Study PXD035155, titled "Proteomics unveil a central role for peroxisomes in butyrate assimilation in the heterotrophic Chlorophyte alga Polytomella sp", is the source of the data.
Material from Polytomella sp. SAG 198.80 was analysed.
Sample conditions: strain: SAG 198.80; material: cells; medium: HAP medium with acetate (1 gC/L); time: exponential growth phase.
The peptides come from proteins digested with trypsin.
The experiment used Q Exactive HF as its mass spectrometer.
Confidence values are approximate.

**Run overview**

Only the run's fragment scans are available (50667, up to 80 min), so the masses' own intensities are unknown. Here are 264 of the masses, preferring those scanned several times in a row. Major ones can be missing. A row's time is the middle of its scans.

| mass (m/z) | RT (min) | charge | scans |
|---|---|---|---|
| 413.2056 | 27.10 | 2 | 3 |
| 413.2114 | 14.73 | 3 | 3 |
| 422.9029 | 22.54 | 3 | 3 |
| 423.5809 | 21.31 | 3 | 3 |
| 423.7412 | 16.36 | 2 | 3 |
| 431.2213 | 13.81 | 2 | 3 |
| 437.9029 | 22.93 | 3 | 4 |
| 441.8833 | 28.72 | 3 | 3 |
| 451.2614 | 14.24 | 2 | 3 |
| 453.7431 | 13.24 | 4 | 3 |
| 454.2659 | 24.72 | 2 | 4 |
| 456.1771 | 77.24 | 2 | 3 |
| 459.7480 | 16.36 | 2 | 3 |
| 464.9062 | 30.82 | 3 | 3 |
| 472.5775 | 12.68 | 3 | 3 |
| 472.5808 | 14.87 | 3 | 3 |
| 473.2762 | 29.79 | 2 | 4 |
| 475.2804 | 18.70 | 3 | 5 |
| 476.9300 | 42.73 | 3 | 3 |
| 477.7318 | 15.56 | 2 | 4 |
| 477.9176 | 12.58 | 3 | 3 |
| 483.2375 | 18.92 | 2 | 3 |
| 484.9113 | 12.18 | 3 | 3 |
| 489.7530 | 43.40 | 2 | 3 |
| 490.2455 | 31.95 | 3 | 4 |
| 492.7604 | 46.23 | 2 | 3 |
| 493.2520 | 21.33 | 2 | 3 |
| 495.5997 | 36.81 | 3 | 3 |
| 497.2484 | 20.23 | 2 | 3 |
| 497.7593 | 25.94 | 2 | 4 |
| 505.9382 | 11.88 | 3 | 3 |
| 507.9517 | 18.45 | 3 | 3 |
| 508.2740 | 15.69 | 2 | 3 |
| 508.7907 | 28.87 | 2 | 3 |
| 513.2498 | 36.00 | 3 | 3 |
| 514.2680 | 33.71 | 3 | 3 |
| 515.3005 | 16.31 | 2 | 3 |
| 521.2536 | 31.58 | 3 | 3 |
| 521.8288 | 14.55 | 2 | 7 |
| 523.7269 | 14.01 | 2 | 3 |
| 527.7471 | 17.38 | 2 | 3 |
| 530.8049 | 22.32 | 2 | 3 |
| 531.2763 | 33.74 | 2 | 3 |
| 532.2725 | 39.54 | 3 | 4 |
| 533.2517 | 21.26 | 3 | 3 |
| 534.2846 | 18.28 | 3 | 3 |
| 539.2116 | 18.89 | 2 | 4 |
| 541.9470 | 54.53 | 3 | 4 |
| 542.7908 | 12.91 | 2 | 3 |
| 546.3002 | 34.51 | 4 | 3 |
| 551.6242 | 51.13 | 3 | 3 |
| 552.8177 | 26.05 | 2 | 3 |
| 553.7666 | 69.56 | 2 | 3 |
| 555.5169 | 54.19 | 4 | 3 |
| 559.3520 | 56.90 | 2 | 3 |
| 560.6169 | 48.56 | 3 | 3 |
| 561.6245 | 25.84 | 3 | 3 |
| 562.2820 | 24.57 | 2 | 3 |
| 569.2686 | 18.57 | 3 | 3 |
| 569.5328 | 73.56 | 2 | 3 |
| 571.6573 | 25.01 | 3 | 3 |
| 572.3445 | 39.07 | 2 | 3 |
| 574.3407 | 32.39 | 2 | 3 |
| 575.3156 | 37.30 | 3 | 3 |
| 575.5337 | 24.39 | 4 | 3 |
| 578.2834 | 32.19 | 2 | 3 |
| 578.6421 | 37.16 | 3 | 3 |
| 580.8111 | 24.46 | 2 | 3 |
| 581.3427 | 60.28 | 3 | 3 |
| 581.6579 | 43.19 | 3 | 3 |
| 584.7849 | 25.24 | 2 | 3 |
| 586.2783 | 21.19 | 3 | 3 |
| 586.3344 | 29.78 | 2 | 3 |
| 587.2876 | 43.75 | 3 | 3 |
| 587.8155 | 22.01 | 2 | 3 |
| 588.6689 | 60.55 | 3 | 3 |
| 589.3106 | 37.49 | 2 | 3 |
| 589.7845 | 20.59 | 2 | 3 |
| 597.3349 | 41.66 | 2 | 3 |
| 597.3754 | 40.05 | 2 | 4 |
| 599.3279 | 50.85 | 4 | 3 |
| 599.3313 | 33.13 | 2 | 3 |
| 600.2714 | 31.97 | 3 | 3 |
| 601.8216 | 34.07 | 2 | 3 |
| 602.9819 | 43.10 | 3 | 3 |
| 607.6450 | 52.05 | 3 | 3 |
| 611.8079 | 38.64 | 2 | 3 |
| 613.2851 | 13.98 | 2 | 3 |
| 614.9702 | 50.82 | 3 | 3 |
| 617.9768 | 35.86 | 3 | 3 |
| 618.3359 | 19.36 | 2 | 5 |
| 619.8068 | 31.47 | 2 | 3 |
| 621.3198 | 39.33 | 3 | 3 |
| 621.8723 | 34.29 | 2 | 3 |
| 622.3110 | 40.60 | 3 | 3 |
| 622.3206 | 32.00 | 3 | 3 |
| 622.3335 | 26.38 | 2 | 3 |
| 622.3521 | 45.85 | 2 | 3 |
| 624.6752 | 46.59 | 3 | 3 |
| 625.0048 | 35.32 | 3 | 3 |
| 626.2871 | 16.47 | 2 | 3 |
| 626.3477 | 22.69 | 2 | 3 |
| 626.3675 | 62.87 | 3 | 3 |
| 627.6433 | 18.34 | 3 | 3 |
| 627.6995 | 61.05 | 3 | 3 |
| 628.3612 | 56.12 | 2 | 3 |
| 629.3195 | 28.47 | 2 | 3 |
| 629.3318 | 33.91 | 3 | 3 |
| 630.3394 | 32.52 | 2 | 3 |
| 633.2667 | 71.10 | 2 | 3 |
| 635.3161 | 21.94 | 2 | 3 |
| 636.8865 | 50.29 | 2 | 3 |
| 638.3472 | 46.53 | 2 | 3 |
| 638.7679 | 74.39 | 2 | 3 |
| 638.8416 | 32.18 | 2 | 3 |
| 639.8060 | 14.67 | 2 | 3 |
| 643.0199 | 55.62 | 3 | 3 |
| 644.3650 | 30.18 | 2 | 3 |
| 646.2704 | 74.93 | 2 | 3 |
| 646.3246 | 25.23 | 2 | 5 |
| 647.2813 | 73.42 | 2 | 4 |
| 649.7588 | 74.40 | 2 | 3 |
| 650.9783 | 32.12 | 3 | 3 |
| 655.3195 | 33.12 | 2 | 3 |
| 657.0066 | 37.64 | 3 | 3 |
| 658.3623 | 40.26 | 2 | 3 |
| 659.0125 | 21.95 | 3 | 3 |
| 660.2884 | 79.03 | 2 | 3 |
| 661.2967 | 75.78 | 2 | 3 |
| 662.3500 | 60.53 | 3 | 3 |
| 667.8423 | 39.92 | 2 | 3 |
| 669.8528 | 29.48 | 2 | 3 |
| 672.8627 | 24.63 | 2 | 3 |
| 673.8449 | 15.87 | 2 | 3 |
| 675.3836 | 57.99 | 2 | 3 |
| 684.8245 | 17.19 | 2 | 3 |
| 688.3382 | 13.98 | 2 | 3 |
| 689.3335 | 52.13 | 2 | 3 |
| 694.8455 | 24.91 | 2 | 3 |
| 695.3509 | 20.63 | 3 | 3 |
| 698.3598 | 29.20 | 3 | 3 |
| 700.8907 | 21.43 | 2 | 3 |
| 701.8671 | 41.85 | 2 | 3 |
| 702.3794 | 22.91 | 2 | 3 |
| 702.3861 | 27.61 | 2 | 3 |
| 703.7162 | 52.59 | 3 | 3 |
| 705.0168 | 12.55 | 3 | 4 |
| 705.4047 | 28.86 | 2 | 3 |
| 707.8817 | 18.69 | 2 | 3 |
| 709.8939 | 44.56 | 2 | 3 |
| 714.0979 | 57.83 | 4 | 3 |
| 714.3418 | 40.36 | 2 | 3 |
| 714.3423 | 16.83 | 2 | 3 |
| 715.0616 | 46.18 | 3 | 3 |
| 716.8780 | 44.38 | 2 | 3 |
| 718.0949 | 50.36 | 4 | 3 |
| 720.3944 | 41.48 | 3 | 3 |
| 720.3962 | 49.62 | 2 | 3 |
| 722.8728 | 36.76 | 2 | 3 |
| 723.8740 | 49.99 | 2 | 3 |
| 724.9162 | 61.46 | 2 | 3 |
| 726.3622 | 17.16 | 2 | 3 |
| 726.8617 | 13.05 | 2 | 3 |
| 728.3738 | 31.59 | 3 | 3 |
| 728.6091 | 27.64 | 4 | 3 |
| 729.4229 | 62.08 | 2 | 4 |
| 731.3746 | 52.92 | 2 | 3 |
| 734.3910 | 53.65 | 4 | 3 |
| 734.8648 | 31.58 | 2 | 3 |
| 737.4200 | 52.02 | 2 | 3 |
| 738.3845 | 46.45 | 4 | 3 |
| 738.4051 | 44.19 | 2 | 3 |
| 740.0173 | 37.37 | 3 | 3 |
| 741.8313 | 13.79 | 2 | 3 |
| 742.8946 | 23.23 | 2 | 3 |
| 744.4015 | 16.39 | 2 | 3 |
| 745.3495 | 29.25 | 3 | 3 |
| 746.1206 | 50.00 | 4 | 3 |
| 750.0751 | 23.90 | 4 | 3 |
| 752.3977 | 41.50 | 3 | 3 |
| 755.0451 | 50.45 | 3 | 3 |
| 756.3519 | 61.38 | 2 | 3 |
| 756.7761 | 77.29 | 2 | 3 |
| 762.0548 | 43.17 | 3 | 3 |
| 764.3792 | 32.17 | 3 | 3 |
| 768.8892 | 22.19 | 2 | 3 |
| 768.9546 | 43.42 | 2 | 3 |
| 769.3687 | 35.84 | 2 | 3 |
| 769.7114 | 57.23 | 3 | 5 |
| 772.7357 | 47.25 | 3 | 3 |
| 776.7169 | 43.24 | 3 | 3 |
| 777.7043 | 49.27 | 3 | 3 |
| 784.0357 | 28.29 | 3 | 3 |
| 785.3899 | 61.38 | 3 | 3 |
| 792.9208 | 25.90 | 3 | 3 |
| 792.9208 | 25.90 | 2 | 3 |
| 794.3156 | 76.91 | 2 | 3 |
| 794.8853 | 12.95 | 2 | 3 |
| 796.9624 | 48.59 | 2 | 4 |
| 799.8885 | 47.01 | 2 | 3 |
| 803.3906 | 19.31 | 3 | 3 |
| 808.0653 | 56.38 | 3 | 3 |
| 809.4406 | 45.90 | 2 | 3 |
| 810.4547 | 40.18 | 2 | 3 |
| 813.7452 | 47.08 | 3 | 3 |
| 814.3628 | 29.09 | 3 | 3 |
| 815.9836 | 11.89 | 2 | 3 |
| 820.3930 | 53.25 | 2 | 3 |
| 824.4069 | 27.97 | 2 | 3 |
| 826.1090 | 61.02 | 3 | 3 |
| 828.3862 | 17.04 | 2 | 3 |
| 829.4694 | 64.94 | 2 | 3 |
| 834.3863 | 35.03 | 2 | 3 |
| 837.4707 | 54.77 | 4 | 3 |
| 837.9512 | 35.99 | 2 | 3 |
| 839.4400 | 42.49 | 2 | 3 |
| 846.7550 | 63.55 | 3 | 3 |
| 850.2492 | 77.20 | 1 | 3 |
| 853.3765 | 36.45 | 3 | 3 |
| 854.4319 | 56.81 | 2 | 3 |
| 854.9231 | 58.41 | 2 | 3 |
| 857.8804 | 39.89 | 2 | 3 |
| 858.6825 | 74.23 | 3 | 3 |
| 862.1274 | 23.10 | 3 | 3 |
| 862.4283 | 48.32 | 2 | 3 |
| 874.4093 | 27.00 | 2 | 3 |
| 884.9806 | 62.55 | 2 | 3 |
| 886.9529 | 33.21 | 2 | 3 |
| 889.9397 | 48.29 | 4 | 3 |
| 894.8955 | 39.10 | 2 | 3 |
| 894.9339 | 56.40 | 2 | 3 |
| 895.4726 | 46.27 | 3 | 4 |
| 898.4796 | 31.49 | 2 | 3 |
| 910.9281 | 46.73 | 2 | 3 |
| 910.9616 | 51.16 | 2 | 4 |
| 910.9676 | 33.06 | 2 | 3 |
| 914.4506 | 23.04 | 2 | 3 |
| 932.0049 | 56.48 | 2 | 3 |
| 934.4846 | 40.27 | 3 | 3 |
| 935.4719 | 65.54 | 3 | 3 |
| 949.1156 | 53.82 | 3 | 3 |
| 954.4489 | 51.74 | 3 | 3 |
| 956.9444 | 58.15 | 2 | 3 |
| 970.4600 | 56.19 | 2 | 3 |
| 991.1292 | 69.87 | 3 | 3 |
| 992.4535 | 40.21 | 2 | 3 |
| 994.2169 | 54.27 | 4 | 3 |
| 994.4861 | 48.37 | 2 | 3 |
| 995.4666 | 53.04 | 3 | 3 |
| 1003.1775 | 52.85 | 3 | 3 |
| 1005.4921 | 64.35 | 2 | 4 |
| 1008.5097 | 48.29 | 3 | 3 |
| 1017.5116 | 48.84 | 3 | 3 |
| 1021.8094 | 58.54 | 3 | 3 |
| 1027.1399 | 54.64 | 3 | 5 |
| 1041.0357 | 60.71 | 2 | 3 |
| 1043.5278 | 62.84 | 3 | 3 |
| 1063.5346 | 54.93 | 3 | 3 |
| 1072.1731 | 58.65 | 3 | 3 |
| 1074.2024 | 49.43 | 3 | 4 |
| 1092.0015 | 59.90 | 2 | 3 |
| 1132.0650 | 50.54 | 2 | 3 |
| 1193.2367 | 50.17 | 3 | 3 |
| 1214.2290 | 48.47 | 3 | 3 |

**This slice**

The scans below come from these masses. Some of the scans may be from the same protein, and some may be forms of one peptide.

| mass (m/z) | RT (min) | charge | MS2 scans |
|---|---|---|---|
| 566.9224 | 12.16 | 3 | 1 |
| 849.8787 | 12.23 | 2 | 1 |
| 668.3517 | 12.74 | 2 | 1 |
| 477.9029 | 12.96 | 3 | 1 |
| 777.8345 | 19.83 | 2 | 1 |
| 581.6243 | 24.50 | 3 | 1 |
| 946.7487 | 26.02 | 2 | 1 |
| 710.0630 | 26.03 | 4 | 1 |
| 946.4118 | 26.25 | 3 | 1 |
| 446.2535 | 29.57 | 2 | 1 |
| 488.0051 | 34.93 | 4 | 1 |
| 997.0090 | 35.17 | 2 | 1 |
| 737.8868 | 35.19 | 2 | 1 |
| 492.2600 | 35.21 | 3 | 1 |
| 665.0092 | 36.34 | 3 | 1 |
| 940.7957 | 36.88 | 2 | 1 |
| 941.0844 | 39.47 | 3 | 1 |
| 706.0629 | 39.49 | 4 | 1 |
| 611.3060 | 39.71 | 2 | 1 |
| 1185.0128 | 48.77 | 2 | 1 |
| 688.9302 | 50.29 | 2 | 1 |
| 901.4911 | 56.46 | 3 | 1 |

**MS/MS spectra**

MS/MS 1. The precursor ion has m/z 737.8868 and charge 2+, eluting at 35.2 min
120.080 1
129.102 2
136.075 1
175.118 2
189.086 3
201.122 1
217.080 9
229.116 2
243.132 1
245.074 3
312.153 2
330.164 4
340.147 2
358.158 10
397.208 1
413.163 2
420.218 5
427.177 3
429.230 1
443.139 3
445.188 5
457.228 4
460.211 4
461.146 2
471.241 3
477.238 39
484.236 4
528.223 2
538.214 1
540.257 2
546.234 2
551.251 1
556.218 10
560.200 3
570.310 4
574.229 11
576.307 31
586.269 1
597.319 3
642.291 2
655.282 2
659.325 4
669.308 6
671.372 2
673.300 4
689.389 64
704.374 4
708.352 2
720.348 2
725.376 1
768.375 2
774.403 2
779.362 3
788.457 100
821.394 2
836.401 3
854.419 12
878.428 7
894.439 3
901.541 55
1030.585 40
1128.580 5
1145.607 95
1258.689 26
Labelled peaks: [(175.118, "y1 +R"), (420.218, "y4 +GST"), (477.238, "y5 +G"), (576.307, "y6 +V"), (689.389, "y7 +L"), (788.457, "y8 +V"), (901.541, "y9 +I"), (1030.585, "y10 +E"), (1145.607, "y11 +D"), (1258.689, "y12 +I"), (217.080, "b2 +SE"), (330.164, "b3 +I"), (445.188, "b4 +D"), (574.229, "b5 +E"), (460.211, "y5-NH3"), (671.372, "y7-H2O"), (1128.580, "y11-NH3"), (312.153, "b3-H2O"), (427.177, "b4-H2O"), (556.218, "b5-H2O"), (669.308, "b6-H2O"), (768.375, "b7-H2O"), (189.086, "a2"), (546.234, "a5"), (201.122, "internal-ID-CO"), (229.116, "internal-ID"), (243.132, "internal-EI"), (245.074, "internal-DE"), (340.147, "internal-EID-H2O"), (358.158, "internal-EID"), (457.228, "internal-DEIV"), (471.241, "internal-IDEI")]
Candidate: SEIDEIVLVGGSTR
Confidence: 99%
Source protein: Uncharacterized protein (PPAR00522_LOCUS9605, A0A7S0UZ16, Polytomella parva)
Probable co-eluting peptide: SKELTTEIDNNIEQISSYK (3+, m/z 738.03): y3 397.208, y4 484.236, y5 597.319, y6 725.376, y7 854.419

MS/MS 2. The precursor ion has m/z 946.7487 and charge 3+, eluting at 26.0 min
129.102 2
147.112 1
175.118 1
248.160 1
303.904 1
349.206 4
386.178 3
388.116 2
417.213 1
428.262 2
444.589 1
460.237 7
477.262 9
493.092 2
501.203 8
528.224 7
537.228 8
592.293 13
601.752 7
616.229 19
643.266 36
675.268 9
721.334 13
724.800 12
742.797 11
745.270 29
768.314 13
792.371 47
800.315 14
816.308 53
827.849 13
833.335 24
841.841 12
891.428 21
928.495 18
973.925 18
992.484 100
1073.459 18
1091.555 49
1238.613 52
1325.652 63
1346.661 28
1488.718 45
Labelled peaks: [(147.112, "y1 +K"), (248.160, "y2 +T"), (349.206, "y3 +T"), (477.262, "y4 +Q"), (592.293, "y5 +D"), (721.334, "y6 +E"), (792.371, "y7 +A"), (891.428, "y8 +V"), (992.484, "y9 +T"), (1091.555, "y10 +V"), (1238.613, "y11 +F"), (1325.652, "y12 +S"), (1488.718, "y13 +Y"), (386.178, "b3 +RND"), (501.203, "b4 +D"), (616.229, "b5 +D"), (745.270, "b6 +E"), (816.308, "b7 +A"), (1073.459, "b9 +KE"), (537.228, "b9++"), (601.752, "b10++ +E"), (675.268, "b11++ +M(+15.99)"), (800.315, "b13++ +YS"), (129.102, "y1-H2O"), (460.237, "y4-NH3"), (528.224, "b9-H2O++")]
Candidate: RNDDDEAKEEM(+15.99)YSFVTVAEDQTTK with an M+1 precursor
Confidence: 99%
Source protein: 60S ribosomal protein L31 (PPAR00522_LOCUS1009, A0A7S0Y7K8, Polytomella parva)

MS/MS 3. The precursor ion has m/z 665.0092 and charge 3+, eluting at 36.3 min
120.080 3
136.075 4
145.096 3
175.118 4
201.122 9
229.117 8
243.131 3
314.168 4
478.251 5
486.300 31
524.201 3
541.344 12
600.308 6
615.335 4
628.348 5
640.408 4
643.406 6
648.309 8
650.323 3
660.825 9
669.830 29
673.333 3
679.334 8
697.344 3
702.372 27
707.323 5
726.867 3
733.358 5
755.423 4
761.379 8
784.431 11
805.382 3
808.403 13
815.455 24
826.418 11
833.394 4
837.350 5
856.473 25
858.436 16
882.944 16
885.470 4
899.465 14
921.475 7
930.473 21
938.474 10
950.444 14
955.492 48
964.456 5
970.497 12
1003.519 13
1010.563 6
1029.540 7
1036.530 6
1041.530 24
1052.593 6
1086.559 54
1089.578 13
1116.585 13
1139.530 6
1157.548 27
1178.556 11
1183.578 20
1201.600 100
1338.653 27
Labelled peaks: [(175.118, "y1 +R"), (486.300, "y4 +PLT"), (615.335, "y5 +E"), (702.372, "y6 +S"), (815.455, "y7 +L"), (930.473, "y8 +D"), (1029.540, "y9 +V"), (1086.559, "y10 +G"), (1201.600, "y11 +D"), (1338.653, "y12 +H"), (669.830, "y12++"), (826.418, "y15++ +EAL"), (882.944, "y16++ +I"), (229.117, "b2 +VE"), (964.456, "b9"), (1178.556, "b11 +VD"), (1183.578, "y11-H2O"), (660.825, "y12-H2O++"), (938.474, "y17-H2O++"), (201.122, "a2"), (243.131, "internal-EI"), (314.168, "internal-IEA")]
Candidate: VEIEALHDGVDLSEPLTR
Confidence: 99%
Source protein: Uncharacterized protein (PPAR00522_LOCUS9605, A0A7S0UZ16, Polytomella parva)

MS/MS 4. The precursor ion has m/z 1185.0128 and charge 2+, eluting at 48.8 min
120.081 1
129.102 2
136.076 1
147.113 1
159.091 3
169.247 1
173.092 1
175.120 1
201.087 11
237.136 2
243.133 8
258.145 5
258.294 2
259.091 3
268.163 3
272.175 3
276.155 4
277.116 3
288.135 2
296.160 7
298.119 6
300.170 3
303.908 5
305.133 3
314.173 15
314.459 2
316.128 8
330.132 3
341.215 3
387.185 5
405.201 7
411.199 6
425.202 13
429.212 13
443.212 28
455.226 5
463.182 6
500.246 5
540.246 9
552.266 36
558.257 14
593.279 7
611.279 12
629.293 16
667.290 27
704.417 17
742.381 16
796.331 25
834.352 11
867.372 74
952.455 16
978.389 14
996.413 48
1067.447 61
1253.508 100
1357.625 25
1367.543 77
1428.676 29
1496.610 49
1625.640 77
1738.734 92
Labelled peaks: [(147.113, "y1 +K"), (276.155, "y2 +E"), (405.201, "y3 +E"), (552.266, "y4 +F"), (667.290, "y5 +D"), (796.331, "y6 +E"), (867.372, "y7 +A"), (996.413, "y8 +E"), (1067.447, "y9 +A"), (1253.508, "y11 +GE"), (1367.543, "y12 +N"), (1496.610, "y13 +E"), (1625.640, "y14 +E"), (1738.734, "y15 +L"), (201.087, "b2 +EA"), (314.173, "b3 +L"), (443.212, "b4 +E"), (629.293, "b5 +W"), (742.381, "b6 +L"), (129.102, "y1-H2O"), (258.145, "y2-H2O"), (387.185, "y3-H2O"), (978.389, "y8-H2O"), (296.160, "b3-H2O"), (425.202, "b4-H2O"), (611.279, "b5-H2O"), (173.092, "a2"), (243.133, "internal-LE"), (259.091, "internal-EE"), (272.175, "internal-WL-CO"), (277.116, "internal-FE"), (288.135, "internal-EW-CO"), (298.119, "internal-EW-H2O"), (300.170, "internal-WL"), (316.128, "internal-EW"), (330.132, "internal-EAE"), (411.199, "internal-LEW-H2O"), (429.212, "internal-LEW"), (463.182, "internal-AEDF"), (500.246, "internal-ALEW"), (558.257, "internal-EWLE"), (120.081, "imm F"), (159.091, "imm W")]
Candidate: EALEWLEENGEAEAEDFEEK with an M+2 precursor
Confidence: 99%
Source protein: Uncharacterized protein (PPAR00522_LOCUS9605, A0A7S0UZ16, Polytomella parva)

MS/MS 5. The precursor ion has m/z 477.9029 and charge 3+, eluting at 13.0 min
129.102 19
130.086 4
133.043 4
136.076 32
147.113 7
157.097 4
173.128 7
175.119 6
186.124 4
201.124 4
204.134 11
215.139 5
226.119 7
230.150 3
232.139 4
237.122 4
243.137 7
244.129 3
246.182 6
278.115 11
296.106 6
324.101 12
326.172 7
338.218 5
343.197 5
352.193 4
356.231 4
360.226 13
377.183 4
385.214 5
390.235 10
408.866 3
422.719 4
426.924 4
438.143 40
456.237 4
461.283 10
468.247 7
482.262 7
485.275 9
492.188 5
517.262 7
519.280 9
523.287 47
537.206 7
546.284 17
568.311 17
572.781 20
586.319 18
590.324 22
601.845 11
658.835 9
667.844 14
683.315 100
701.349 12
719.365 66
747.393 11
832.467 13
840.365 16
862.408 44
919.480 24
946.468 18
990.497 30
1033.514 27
Labelled peaks: [(147.113, "y1 +K"), (246.182, "y2 +V"), (360.226, "y3 +N"), (523.287, "y4 +Y"), (683.315, "y5 +C(+57.02)"), (356.231, "b3 +NKL"), (485.275, "b4 +E"), (243.137, "b4++"), (586.319, "b5 +T"), (129.102, "y1-H2O"), (130.086, "y1-NH3"), (343.197, "y3-NH3"), (226.119, "b2-NH3"), (338.218, "b3-H2O"), (468.247, "b4-NH3"), (568.311, "b5-H2O"), (377.183, "internal-YNV"), (438.143, "internal-C(+57.02)YN"), (133.043, "imm C(cam)"), (136.076, "imm Y")]
Candidate: NKLETYC(+57.02)YNVK
Confidence: 99%
Source protein: Uncharacterized protein (PPAR00522_LOCUS9605, A0A7S0UZ16, Polytomella parva)

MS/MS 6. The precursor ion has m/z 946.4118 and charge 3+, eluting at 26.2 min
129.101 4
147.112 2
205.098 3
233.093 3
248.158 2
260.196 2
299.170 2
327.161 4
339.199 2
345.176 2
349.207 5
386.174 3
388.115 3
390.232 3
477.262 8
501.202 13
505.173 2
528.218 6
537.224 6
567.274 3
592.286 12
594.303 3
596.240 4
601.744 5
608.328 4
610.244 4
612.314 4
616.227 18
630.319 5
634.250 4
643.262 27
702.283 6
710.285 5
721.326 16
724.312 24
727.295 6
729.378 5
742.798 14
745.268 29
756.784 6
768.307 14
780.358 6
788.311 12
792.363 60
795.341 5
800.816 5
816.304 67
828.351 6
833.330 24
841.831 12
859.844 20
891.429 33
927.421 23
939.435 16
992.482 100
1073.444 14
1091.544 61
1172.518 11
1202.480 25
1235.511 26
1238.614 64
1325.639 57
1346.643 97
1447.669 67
Labelled peaks: [(147.112, "y1 +K"), (248.158, "y2 +T"), (349.207, "y3 +T"), (477.262, "y4 +Q"), (592.286, "y5 +D"), (721.326, "y6 +E"), (792.363, "y7 +A"), (891.429, "y8 +V"), (992.482, "y9 +T"), (1091.544, "y10 +V"), (1238.614, "y11 +F"), (1325.639, "y12 +S"), (386.174, "b3 +RND"), (501.202, "b4 +D"), (616.227, "b5 +D"), (745.268, "b6 +E"), (816.304, "b7 +A"), (1073.444, "b9 +KE"), (537.224, "b9++"), (1202.480, "b10 +E"), (601.744, "b10++"), (756.784, "b12++ +M(+15.99)Y"), (129.101, "y1-H2O"), (528.218, "b9-H2O++"), (788.311, "a7")]
Candidate: RNDDDEAKEEM(+15.99)YSFVTVAEDQTTK
Confidence: 99%
Source protein: 60S ribosomal protein L31 (PPAR00522_LOCUS1009, A0A7S0Y7K8, Polytomella parva)

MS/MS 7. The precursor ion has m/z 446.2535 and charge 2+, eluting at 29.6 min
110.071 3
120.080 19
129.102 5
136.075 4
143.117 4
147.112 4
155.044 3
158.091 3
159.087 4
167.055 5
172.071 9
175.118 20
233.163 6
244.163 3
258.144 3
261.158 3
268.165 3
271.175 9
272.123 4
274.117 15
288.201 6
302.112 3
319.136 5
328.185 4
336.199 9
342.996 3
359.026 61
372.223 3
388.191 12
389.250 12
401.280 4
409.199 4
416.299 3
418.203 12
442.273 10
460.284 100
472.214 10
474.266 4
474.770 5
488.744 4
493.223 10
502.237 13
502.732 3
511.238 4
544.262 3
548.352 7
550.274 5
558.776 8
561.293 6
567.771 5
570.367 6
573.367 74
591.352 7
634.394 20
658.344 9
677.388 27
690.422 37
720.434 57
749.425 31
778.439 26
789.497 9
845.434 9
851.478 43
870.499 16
Labelled peaks: [(175.118, "y1 +R"), (288.201, "y2 +L"), (389.250, "y3 +T"), (460.284, "y4 +A"), (573.367, "y5 +L"), (720.434, "y6 +F"), (172.071, "b2 +GN"), (319.136, "b3 +F"), (158.091, "y1-NH3"), (271.175, "y2-NH3"), (372.223, "y3-NH3"), (442.273, "y4-H2O"), (155.044, "b2-NH3"), (302.112, "b3-NH3"), (120.080, "imm F")]
Candidate: GNFLATLR
Confidence: 99%
Source protein: NLE domain-containing protein (PPAR00522_LOCUS13612, A0A7S0YIW1, Polytomella parva)

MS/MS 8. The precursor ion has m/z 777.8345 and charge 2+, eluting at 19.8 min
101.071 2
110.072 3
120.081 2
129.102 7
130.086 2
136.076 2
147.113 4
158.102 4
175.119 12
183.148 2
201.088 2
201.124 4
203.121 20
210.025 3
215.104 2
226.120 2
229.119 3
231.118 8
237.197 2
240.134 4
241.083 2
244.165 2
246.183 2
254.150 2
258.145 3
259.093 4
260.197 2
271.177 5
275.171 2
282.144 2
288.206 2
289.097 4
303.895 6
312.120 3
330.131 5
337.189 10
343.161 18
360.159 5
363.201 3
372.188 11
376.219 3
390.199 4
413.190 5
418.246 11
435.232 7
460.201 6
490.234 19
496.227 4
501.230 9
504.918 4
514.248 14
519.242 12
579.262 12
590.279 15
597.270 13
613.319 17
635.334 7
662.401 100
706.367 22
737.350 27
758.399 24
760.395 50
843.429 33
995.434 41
Labelled peaks: [(147.113, "y1 +K"), (390.199, "y3 +QD"), (519.242, "y4 +E"), (590.279, "y5 +A"), (737.350, "y6 +F"), (995.434, "y8 +EE"), (231.118, "b2 +MV"), (360.159, "b3 +E"), (129.102, "y1-H2O"), (130.086, "y1-NH3"), (372.188, "y3-H2O"), (501.230, "y4-H2O"), (203.121, "a2"), (312.120, "internal-EEA-H2O"), (330.131, "internal-EEA"), (101.071, "imm Q"), (120.081, "imm F")]
Candidate: MVEEAEEFAEQDK
Confidence: 99%
Source protein: Uncharacterized protein (PPAR00522_LOCUS9605, A0A7S0UZ16, Polytomella parva)

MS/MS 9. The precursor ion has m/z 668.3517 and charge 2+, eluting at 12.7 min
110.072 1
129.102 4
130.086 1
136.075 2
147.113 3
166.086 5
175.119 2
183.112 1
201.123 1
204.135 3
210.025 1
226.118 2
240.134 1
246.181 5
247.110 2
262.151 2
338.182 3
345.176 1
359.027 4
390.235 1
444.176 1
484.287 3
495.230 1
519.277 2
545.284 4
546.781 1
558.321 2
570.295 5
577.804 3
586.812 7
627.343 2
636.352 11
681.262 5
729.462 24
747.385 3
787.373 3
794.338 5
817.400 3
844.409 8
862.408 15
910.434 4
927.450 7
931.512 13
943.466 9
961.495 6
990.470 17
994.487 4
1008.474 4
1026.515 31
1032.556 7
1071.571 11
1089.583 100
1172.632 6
Labelled peaks: [(147.113, "y1 +K"), (246.181, "y2 +V"), (729.462, "y6"), (931.512, "y8 +SD"), (1032.556, "y9 +T"), (1089.583, "y10 +G"), (247.110, "b2 +VM(+15.99)"), (862.408, "b8"), (129.102, "y1-H2O"), (130.086, "y1-NH3"), (1071.571, "y10-H2O"), (183.112, "b2-CH4SO"), (240.134, "b3-CH4SO"), (844.409, "b8-H2O"), (1026.515, "b10-CH4SO"), (636.352, "p-CH4SO++"), (484.287, "internal-DVRL")]
Candidate: VM(+15.99)GTSDVRLDVK
Confidence: 99%
Source protein: 60S ribosomal protein L31 (PPAR00522_LOCUS1009, A0A7S0Y7K8, Polytomella parva)

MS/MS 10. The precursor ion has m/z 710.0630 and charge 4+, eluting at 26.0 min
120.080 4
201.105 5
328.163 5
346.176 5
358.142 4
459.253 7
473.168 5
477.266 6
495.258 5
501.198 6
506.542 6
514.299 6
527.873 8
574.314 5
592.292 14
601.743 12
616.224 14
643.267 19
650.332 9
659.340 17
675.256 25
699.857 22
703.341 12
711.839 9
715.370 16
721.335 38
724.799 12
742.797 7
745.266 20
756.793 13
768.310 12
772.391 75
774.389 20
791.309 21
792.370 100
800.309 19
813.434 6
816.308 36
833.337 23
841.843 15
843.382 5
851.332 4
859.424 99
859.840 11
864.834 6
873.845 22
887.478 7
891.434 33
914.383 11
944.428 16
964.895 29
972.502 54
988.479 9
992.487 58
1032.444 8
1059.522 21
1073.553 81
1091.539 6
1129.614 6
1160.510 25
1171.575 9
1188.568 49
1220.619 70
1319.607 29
Same neutral mass as scan 6, at another charge and at about the same time. Shared peaks include scan 6's b12++, y4, y5, y6, y7, y8, y9 and y10.
Labelled peaks: [(477.266, "y4"), (592.292, "y5 +D"), (721.335, "y6 +E"), (792.370, "y7 +A"), (891.434, "y8 +V"), (992.487, "y9 +T"), (1091.539, "y10 +V"), (501.198, "b4"), (616.224, "b5 +D"), (745.266, "b6 +E"), (816.308, "b7 +A"), (601.743, "b10++ +KEE"), (675.256, "b11++ +M(+15.99)"), (756.793, "b12++ +Y"), (800.309, "b13++ +S"), (873.845, "b14++ +F"), (459.253, "y4-H2O"), (1073.553, "y10-H2O"), (1220.619, "y11-H2O"), (1160.510, "y20-NH3++"), (791.309, "b13-H2O++"), (864.834, "b14-H2O++"), (914.383, "b15-H2O++"), (964.895, "b16-H2O++"), (120.080, "imm F")]
Candidate: RNDDDEAKEEM(+15.99)YSFVTVAEDQTTK
Confidence: 99%
Source protein: 60S ribosomal protein L31 (PPAR00522_LOCUS1009, A0A7S0Y7K8, Polytomella parva)

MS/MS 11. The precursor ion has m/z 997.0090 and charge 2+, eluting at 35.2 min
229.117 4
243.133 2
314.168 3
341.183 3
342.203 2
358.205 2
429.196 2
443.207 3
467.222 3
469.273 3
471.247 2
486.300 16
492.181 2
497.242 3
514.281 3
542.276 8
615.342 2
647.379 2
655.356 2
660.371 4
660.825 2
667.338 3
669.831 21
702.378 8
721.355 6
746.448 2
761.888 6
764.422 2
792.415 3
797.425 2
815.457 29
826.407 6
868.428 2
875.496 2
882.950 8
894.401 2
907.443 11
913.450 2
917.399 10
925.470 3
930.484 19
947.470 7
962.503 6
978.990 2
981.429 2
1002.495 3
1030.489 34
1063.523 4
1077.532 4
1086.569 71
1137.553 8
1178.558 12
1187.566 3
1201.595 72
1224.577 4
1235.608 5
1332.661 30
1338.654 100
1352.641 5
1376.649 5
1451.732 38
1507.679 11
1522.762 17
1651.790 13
The same neutral mass as scan 3, in a different charge state. Recurring here: scan 3's y7, y8, y10, y11, y12, y12++, y15++ and y16++.
Labelled peaks: [(486.300, "y4"), (615.342, "y5 +E"), (702.378, "y6 +S"), (815.457, "y7 +L"), (930.484, "y8 +D"), (1086.569, "y10 +GV"), (1201.595, "y11 +D"), (1338.654, "y12 +H"), (669.831, "y12++"), (1451.732, "y13 +L"), (1522.762, "y14 +A"), (761.888, "y14++"), (1651.790, "y15 +E"), (826.407, "y15++"), (882.950, "y16++ +I"), (947.470, "y17++ +E"), (229.117, "b2 +VE"), (342.203, "b3 +I"), (471.247, "b4 +E"), (542.276, "b5 +A"), (655.356, "b6 +L"), (792.415, "b7 +H"), (907.443, "b8 +D"), (1063.523, "b10 +GV"), (1178.558, "b11 +D"), (469.273, "y4-NH3"), (913.450, "y8-NH3"), (660.825, "y12-H2O++"), (514.281, "a5"), (764.422, "a7"), (243.133, "internal-EI"), (314.168, "internal-IEA"), (443.207, "internal-EIEA")]
Candidate: VEIEALHDGVDLSEPLTR
Confidence: 99%
Source protein: Uncharacterized protein (PPAR00522_LOCUS9605, A0A7S0UZ16, Polytomella parva)

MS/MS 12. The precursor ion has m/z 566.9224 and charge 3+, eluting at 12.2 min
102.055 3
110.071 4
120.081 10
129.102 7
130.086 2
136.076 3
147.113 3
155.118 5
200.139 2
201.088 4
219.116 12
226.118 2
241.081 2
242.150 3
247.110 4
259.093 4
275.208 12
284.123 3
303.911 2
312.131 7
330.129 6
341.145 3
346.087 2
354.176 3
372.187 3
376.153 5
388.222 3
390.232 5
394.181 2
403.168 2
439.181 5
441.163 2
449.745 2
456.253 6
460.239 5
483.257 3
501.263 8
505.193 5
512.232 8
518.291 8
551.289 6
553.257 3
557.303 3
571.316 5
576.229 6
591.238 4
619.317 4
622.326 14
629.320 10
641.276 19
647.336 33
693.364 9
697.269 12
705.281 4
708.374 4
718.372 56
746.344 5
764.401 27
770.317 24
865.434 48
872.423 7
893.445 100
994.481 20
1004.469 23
Labelled peaks: [(147.113, "y1 +K"), (275.208, "y2 +K"), (390.232, "y3 +D"), (518.291, "y4 +Q"), (647.336, "y5 +E"), (718.372, "y6 +A"), (865.434, "y7 +F"), (994.481, "y8 +E"), (247.110, "b2 +M(+15.99)V"), (376.153, "b3 +E"), (505.193, "b4 +E"), (576.229, "b5 +A"), (705.281, "b6 +E"), (129.102, "y1-H2O"), (130.086, "y1-NH3"), (501.263, "y4-NH3"), (629.320, "y5-H2O"), (553.257, "y9-H2O++"), (512.232, "b5-CH4SO"), (641.276, "b6-CH4SO"), (770.317, "b7-CH4SO"), (219.116, "a2"), (201.088, "internal-EA"), (241.081, "internal-EE-H2O"), (259.093, "internal-EE"), (330.129, "internal-EEA"), (372.187, "internal-QDK"), (102.055, "imm E"), (120.081, "imm F")]
Candidate: M(+15.99)VEEAEEFAEQDKK
Confidence: 99%
Source protein: Uncharacterized protein (PPAR00522_LOCUS9605, A0A7S0UZ16, Polytomella parva)

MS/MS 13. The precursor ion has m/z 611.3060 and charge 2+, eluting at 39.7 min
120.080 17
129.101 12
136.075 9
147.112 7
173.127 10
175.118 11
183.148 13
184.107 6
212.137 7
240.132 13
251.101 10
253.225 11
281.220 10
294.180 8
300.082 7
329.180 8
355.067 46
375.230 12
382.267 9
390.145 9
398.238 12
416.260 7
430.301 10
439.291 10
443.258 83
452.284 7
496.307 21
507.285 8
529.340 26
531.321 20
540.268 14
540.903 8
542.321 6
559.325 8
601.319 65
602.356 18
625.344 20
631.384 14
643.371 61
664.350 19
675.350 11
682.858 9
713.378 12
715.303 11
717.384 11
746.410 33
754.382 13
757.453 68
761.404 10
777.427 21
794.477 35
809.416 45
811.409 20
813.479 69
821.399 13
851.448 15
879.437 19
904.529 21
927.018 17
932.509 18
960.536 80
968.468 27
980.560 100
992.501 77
Labelled peaks: [(175.118, "y1 +R"), (416.260, "y3 +IQ"), (529.340, "y4 +L"), (757.453, "y6 +DL"), (904.529, "y7 +F"), (300.082, "b3-H2O"), (120.080, "imm F")]
Candidate: DSDFDLLIQR
Confidence: 75%
Source protein: Paladin (PPAR00522_LOCUS20174, A0A7S0YR86, Polytomella parva), if the peptide is right

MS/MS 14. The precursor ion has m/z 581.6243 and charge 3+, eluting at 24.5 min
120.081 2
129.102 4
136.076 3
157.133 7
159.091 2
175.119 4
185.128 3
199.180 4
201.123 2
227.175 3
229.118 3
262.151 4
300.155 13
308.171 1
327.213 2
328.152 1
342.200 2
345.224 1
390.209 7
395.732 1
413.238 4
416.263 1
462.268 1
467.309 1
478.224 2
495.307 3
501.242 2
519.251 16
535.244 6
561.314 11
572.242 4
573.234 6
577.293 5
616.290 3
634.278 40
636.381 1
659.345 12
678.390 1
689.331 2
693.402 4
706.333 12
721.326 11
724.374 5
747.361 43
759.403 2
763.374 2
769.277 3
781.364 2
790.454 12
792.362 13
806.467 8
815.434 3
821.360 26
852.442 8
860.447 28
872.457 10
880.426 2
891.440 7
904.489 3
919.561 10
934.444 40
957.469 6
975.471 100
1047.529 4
Labelled peaks: [(175.119, "y1 +R"), (262.151, "y2 +S"), (535.244, "y5 +SAD"), (721.326, "y6 +W"), (792.362, "y7 +A"), (308.171, "b3 +AHV"), (561.314, "b6 +GPV"), (724.374, "b7 +Y"), (852.442, "b8 +Q"), (501.242, "y9-H2O++"), (136.076, "imm Y"), (159.091, "imm W")]
Candidate: AHVGPVYQVAWSADSR
Confidence: 90%
Source protein: NLE domain-containing protein (PPAR00522_LOCUS13612, A0A7S0YIW1, Polytomella parva)
Probable co-eluting peptide: LLIDEVSSER (2+, m/z 580.81): b2 227.175, y4 478.224, y5 577.293, y6 706.333, y7 821.360, y8 934.444, y9 1047.529

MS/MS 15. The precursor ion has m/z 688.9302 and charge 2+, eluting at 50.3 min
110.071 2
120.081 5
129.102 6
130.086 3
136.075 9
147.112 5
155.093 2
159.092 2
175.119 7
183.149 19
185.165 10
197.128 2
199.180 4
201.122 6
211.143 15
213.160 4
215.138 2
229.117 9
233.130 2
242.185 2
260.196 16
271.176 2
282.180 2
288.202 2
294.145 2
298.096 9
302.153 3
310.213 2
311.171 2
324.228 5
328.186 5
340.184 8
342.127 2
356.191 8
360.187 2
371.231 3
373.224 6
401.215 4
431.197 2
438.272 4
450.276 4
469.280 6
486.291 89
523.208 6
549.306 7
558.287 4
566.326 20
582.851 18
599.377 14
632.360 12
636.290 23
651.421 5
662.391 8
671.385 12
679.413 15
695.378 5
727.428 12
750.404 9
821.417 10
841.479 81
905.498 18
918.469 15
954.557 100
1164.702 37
Labelled peaks: [(147.112, "y1 +K"), (260.196, "y2 +L"), (486.291, "y4 +PE"), (599.377, "y5 +L"), (727.428, "y6 +Q"), (841.479, "y7 +N"), (954.557, "y8 +L"), (1164.702, "y10 +PL"), (582.851, "y10++"), (213.160, "b2 +LV"), (310.213, "b3 +P"), (129.102, "y1-H2O"), (130.086, "y1-NH3"), (242.185, "y2-H2O"), (371.231, "y3-H2O"), (469.280, "y8-NH3++"), (185.165, "a2"), (183.149, "internal-PL-CO"), (197.128, "internal-VP"), (211.143, "internal-PL"), (324.228, "internal-PLL"), (340.184, "internal-LPE"), (356.191, "internal-LNQ"), (438.272, "internal-PLLN"), (566.326, "internal-PLLNQ"), (679.413, "internal-PLLNQL")]
Candidate: LVPLLNQLPELK
Confidence: 99%
Source protein: Dihydroorotase, mitochondrial (PPAR00522_LOCUS17439, A0A7S0VIZ1, Polytomella parva)

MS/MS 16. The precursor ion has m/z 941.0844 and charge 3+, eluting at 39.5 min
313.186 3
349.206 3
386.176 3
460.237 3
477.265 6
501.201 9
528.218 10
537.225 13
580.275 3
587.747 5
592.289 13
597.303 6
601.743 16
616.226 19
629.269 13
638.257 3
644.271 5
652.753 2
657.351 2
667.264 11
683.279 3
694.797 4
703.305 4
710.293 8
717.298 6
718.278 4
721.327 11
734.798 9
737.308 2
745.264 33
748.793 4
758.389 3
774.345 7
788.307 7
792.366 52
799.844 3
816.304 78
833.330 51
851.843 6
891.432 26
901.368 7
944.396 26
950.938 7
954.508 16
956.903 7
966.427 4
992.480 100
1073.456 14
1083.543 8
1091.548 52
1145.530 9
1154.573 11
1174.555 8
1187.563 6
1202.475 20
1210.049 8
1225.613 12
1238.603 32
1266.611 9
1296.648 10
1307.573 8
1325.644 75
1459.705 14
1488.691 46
Compared with scan 6, the neutral mass is about 15.98 Da lighter. Recurring here: that scan's y5, y6, y7, y8, y9, y10, y11 and y12. Shifted by that mass, divided by the ion's charge: that scan's b12++ to 748.793.
Labelled peaks: [(349.206, "y3 +TTK"), (477.265, "y4 +Q"), (592.289, "y5 +D"), (721.327, "y6 +E"), (792.366, "y7 +A"), (891.432, "y8 +V"), (992.480, "y9 +T"), (1091.548, "y10 +V"), (1238.603, "y11 +F"), (1325.644, "y12 +S"), (1488.691, "y13 +Y"), (386.176, "b3 +RND"), (501.201, "b4 +D"), (616.226, "b5 +D"), (745.264, "b6 +E"), (816.304, "b7 +A"), (944.396, "b8 +K"), (537.225, "b9++ +E"), (1202.475, "b10 +E"), (601.743, "b10++"), (667.264, "b11++ +M"), (748.793, "b12++ +Y"), (460.237, "y4-NH3"), (528.218, "b9-H2O++"), (956.903, "b16-H2O++"), (788.307, "a7")]
Candidate: RNDDDEAKEEMYSFVTVAEDQTTK
Confidence: 99%
Source protein: 60S ribosomal protein L31 (PPAR00522_LOCUS1009, A0A7S0Y7K8, Polytomella parva)

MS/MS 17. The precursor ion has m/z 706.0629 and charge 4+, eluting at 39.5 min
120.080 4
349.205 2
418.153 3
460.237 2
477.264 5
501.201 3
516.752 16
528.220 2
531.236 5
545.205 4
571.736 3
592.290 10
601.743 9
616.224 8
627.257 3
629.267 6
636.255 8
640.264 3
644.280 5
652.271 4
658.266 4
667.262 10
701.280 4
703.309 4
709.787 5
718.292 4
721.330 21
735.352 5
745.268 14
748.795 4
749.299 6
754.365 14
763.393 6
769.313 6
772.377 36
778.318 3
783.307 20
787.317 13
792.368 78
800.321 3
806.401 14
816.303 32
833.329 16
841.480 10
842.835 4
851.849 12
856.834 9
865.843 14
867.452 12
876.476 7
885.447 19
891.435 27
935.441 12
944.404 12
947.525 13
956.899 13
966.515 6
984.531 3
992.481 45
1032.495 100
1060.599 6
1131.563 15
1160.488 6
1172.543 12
Same neutral mass as scan 16, at another charge and at about the same time. Shared peaks include scan 16's b12++, y3, y4, y5, y6, y7, y8 and y9.
Labelled peaks: [(349.205, "y3 +TTK"), (477.264, "y4 +Q"), (592.290, "y5 +D"), (721.330, "y6 +E"), (792.368, "y7 +A"), (891.435, "y8 +V"), (992.481, "y9 +T"), (501.201, "b4"), (616.224, "b5 +D"), (745.268, "b6 +E"), (816.303, "b7 +A"), (944.404, "b8 +K"), (601.743, "b10++ +EE"), (667.262, "b11++ +M"), (748.795, "b12++ +Y"), (865.843, "b14++ +SF"), (460.237, "y4-NH3"), (528.220, "b9-H2O++"), (658.266, "b11-H2O++"), (783.307, "b13-H2O++"), (856.834, "b14-H2O++"), (956.899, "b16-H2O++"), (120.080, "imm F"), (749.299, "b12++ 13C")]
Candidate: RNDDDEAKEEMYSFVTVAEDQTTK
Confidence: 99%
Source protein: 60S ribosomal protein L31 (PPAR00522_LOCUS1009, A0A7S0Y7K8, Polytomella parva)
Probable co-eluting peptide: QLISSQDIVVPEAC(+57.02)SIEVK (3+, m/z 705.70): b7 772.377, y7 806.401, y8 935.441, b9 984.531, y9 1032.495, y10 1131.563

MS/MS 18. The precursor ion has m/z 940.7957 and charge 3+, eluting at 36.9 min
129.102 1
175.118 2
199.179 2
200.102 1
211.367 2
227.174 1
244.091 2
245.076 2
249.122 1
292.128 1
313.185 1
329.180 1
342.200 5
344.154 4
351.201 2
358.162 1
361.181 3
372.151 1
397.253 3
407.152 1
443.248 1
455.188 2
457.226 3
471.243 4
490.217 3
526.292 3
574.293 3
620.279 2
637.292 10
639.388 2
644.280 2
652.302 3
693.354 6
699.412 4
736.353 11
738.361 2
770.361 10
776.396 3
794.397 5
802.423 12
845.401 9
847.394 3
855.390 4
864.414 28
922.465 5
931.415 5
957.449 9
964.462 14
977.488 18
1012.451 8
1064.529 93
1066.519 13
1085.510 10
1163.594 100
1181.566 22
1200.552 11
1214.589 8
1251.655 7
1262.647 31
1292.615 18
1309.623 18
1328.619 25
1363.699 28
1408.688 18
Labelled peaks: [(175.118, "y1 +R"), (361.181, "y3 +GE"), (490.217, "y4 +E"), (637.292, "y5 +F"), (736.353, "y6 +V"), (864.414, "y7 +Q"), (977.488, "y8 +I"), (1064.529, "y9 +S"), (1163.594, "y10 +V"), (1262.647, "y11 +V"), (1363.699, "y12 +T"), (693.354, "b6"), (794.397, "b7 +T"), (957.449, "b8 +Y"), (1085.510, "b9 +Q"), (1200.552, "b10 +D"), (1328.619, "b11 +Q"), (344.154, "y3-NH3"), (620.279, "y5-NH3"), (847.394, "y7-NH3"), (574.293, "b5-H2O"), (776.396, "b7-H2O"), (770.361, "b13-H2O++"), (244.091, "internal-QD"), (249.122, "internal-TF"), (292.128, "internal-YQ"), (329.180, "internal-QTV"), (372.151, "internal-QDQ"), (407.152, "internal-YQD")]
Candidate: KSQTFTTYQDQQTVVSIQVFEGER with an M+1 precursor
Confidence: 95%
Source protein: Uncharacterized protein (PPAR00522_LOCUS9605, A0A7S0UZ16, Polytomella parva)

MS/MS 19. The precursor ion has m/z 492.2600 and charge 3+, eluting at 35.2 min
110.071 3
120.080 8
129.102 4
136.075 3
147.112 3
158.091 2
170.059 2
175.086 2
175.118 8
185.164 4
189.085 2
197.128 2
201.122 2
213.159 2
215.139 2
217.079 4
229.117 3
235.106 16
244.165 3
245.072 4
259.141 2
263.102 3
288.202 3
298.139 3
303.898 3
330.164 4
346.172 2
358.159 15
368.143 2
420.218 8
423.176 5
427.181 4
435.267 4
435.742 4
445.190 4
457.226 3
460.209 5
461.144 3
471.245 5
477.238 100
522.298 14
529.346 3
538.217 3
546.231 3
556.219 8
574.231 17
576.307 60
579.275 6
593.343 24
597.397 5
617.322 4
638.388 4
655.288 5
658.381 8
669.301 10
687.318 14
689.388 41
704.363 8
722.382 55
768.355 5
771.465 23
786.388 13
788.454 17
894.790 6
The same neutral mass as scan 1, in a different charge state and at about the same time. Recurring here: scan 1's b4, b5, y1, y4, y5, y6, y7 and y8.
Labelled peaks: [(175.118, "y1 +R"), (420.218, "y4 +GST"), (477.238, "y5 +G"), (576.307, "y6 +V"), (689.388, "y7 +L"), (788.454, "y8 +V"), (217.079, "b2 +SE"), (330.164, "b3 +I"), (445.190, "b4 +D"), (574.231, "b5 +E"), (687.318, "b6 +I"), (786.388, "b7 +V"), (158.091, "y1-NH3"), (259.141, "y2-NH3"), (346.172, "y3-NH3"), (460.209, "y5-NH3"), (427.181, "b4-H2O"), (556.219, "b5-H2O"), (669.301, "b6-H2O"), (189.085, "a2"), (185.164, "internal-IV-CO"), (201.122, "internal-ID-CO"), (213.159, "internal-IV"), (229.117, "internal-ID"), (358.159, "internal-EID"), (457.226, "internal-DEIV"), (471.245, "internal-IDEI")]
Candidate: SEIDEIVLVGGSTR
Confidence: 99%
Source protein: Uncharacterized protein (PPAR00522_LOCUS9605, A0A7S0UZ16, Polytomella parva)

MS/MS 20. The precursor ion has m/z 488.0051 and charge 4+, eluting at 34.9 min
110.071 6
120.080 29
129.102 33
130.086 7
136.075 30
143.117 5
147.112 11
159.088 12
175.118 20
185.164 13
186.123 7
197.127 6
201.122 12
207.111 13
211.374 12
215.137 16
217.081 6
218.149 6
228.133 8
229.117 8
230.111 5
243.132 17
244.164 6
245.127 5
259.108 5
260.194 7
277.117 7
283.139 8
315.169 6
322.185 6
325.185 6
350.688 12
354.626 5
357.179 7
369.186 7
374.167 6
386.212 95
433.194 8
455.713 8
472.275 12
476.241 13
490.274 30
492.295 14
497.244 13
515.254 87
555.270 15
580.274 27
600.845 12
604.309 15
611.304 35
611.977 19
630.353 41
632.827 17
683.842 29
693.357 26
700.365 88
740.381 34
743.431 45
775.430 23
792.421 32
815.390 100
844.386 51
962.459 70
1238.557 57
Labelled peaks: [(175.118, "y1 +R"), (386.212, "y3 +PN"), (515.254, "y4 +E"), (322.185, "y5++ +K"), (700.365, "y6 +G"), (350.688, "y6++"), (815.390, "y7 +D"), (962.459, "y8 +F"), (555.270, "y9++ +F"), (1238.557, "y10 +E"), (683.842, "y11++ +K"), (740.381, "y12++ +L"), (228.133, "b2 +VQ"), (357.179, "b3 +E"), (369.186, "y3-NH3"), (497.244, "y4-H2O"), (186.123, "internal-GK"), (215.137, "internal-EL-CO"), (243.132, "internal-EL"), (259.108, "internal-EF-H2O"), (277.117, "internal-EF"), (120.080, "imm F")]
Candidate: VQELLKEFFDGKEPNR
Confidence: 99%
Source protein: Uncharacterized protein (PPAR00522_LOCUS9605, A0A7S0UZ16, Polytomella parva)

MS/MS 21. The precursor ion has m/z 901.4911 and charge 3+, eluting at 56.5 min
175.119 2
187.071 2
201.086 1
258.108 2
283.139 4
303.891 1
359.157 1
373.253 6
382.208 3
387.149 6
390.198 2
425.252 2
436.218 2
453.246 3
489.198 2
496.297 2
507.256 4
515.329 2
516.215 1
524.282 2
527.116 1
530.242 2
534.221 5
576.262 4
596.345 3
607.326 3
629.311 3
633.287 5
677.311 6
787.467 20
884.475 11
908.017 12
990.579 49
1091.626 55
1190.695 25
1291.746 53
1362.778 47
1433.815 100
Labelled peaks: [(175.119, "y1 +R"), (515.329, "y4 +LLN"), (990.579, "y8"), (1091.626, "y9 +T"), (1190.695, "y10 +V"), (1291.746, "y11 +T"), (1362.778, "y12 +A"), (1433.815, "y13 +A"), (908.017, "y17++"), (187.071, "b2 +DA"), (258.108, "b3 +A"), (387.149, "b4 +E"), (534.221, "b5 +F"), (633.287, "b6 +V"), (516.215, "b5-H2O"), (359.157, "a4"), (201.086, "internal-AE"), (283.139, "internal-PAN"), (382.208, "internal-PANV"), (453.246, "internal-PANVA"), (524.282, "internal-PANVAA")]
Candidate: DAAEFVLAAPANVAATVTPQHLLLNR
Confidence: 99%
Source protein: Dihydroorotase, mitochondrial (PPAR00522_LOCUS17439, A0A7S0VIZ1, Polytomella parva)

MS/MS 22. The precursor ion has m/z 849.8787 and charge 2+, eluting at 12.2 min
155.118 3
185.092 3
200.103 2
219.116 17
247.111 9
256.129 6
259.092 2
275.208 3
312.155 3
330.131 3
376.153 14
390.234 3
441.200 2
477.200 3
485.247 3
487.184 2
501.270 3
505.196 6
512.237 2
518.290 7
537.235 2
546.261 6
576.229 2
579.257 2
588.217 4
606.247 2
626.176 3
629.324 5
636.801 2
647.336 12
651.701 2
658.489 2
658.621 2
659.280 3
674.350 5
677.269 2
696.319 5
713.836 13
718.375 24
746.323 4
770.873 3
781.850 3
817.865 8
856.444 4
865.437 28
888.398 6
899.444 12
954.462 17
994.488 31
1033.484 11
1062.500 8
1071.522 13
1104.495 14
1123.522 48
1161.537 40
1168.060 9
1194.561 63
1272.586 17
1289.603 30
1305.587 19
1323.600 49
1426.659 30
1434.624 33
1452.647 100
The same neutral mass as scan 12, in a different charge state and at about the same time. Shared peaks include that scan's b5, y2, y3, y4, y5, y6, y7 and y8.
Labelled peaks: [(275.208, "y2 +KK"), (390.234, "y3 +D"), (518.290, "y4 +Q"), (647.336, "y5 +E"), (718.375, "y6 +A"), (865.437, "y7 +F"), (994.488, "y8 +E"), (1123.522, "y9 +E"), (1194.561, "y10 +A"), (1323.600, "y11 +E"), (1452.647, "y12 +E"), (247.111, "b2 +M(+15.99)V"), (376.153, "b3 +E"), (505.196, "b4 +E"), (576.229, "b5 +A"), (501.270, "y4-NH3"), (629.324, "y5-H2O"), (1305.587, "y11-H2O"), (1434.624, "y12-H2O"), (312.155, "b3-CH4SO"), (441.200, "b4-CH4SO"), (487.184, "b4-H2O"), (512.237, "b5-CH4SO"), (219.116, "a2"), (477.200, "a4"), (259.092, "internal-EE"), (330.131, "internal-EEA")]
Candidate: M(+15.99)VEEAEEFAEQDKK
Confidence: 99%
Source protein: Uncharacterized protein (PPAR00522_LOCUS9605, A0A7S0UZ16, Polytomella parva)

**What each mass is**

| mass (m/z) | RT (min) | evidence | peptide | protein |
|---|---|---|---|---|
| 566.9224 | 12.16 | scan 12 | M(+15.99)VEEAEEFAEQDKK | Uncharacterized protein (A0A7S0UZ16) |
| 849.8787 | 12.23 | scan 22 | M(+15.99)VEEAEEFAEQDKK | Uncharacterized protein (A0A7S0UZ16) |
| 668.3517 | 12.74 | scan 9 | VM(+15.99)GTSDVRLDVK | 60S ribosomal protein L31 (A0A7S0Y7K8) |
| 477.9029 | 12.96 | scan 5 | NKLETYC(+57.02)YNVK | Uncharacterized protein (A0A7S0UZ16) |
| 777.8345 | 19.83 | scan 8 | MVEEAEEFAEQDK | Uncharacterized protein (A0A7S0UZ16) |
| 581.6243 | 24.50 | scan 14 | AHVGPVYQVAWSADSR | NLE domain-containing protein (A0A7S0YIW1) |
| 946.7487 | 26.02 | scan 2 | RNDDDEAKEEM(+15.99)YSFVTVAEDQTTK with an M+1 precursor | 60S ribosomal protein L31 (A0A7S0Y7K8) |
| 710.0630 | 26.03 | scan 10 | RNDDDEAKEEM(+15.99)YSFVTVAEDQTTK | 60S ribosomal protein L31 (A0A7S0Y7K8) |
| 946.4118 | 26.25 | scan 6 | RNDDDEAKEEM(+15.99)YSFVTVAEDQTTK | 60S ribosomal protein L31 (A0A7S0Y7K8) |
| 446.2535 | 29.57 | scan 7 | GNFLATLR | NLE domain-containing protein (A0A7S0YIW1) |
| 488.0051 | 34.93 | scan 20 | VQELLKEFFDGKEPNR | Uncharacterized protein (A0A7S0UZ16) |
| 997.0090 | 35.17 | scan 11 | VEIEALHDGVDLSEPLTR | Uncharacterized protein (A0A7S0UZ16) |
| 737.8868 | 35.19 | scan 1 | SEIDEIVLVGGSTR | Uncharacterized protein (A0A7S0UZ16) |
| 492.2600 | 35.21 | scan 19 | SEIDEIVLVGGSTR | Uncharacterized protein (A0A7S0UZ16) |
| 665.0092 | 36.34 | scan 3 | VEIEALHDGVDLSEPLTR | Uncharacterized protein (A0A7S0UZ16) |
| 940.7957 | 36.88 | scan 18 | KSQTFTTYQDQQTVVSIQVFEGER with an M+1 precursor | Uncharacterized protein (A0A7S0UZ16) |
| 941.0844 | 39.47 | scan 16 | RNDDDEAKEEMYSFVTVAEDQTTK | 60S ribosomal protein L31 (A0A7S0Y7K8) |
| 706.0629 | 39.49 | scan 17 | RNDDDEAKEEMYSFVTVAEDQTTK | 60S ribosomal protein L31 (A0A7S0Y7K8) |
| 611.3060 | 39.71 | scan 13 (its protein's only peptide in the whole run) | DSDFDLLIQR (uncertain) | Paladin (A0A7S0YR86), if the peptide is right (rests on one peptide) |
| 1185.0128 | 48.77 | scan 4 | EALEWLEENGEAEAEDFEEK with an M+2 precursor | Uncharacterized protein (A0A7S0UZ16) |
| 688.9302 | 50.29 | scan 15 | LVPLLNQLPELK | Dihydroorotase, mitochondrial (A0A7S0VIZ1) |
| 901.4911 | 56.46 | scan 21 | DAAEFVLAAPANVAATVTPQHLLLNR | Dihydroorotase, mitochondrial (A0A7S0VIZ1) |

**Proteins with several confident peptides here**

- Scans 1, 3, 4, 5, 8, 11, 12, 18, 19, 20 and 22: 8 peptides of Uncharacterized protein (PPAR00522_LOCUS9605, A0A7S0UZ16, Polytomella parva). These scans cover residues 306-323, 353-366, 370-385, 448-471, 542-555, 564-574 and 599-618 of its 653 residues.
- Scans 2, 6, 9, 10, 16 and 17: 2 peptides of 60S ribosomal protein L31 (PPAR00522_LOCUS1009, A0A7S0Y7K8, Polytomella parva). These scans cover residues 65-76 and 101-124 of its 134 residues.
- Scans 7 and 14: 2 peptides of NLE domain-containing protein (PPAR00522_LOCUS13612, A0A7S0YIW1, Polytomella parva). These scans cover residues 445-468 of its 504 residues.
- Scans 15 and 21: 2 peptides of Dihydroorotase, mitochondrial (PPAR00522_LOCUS17439, A0A7S0VIZ1, Polytomella parva). These scans cover residues 212-223 and 233-258 of its 398 residues.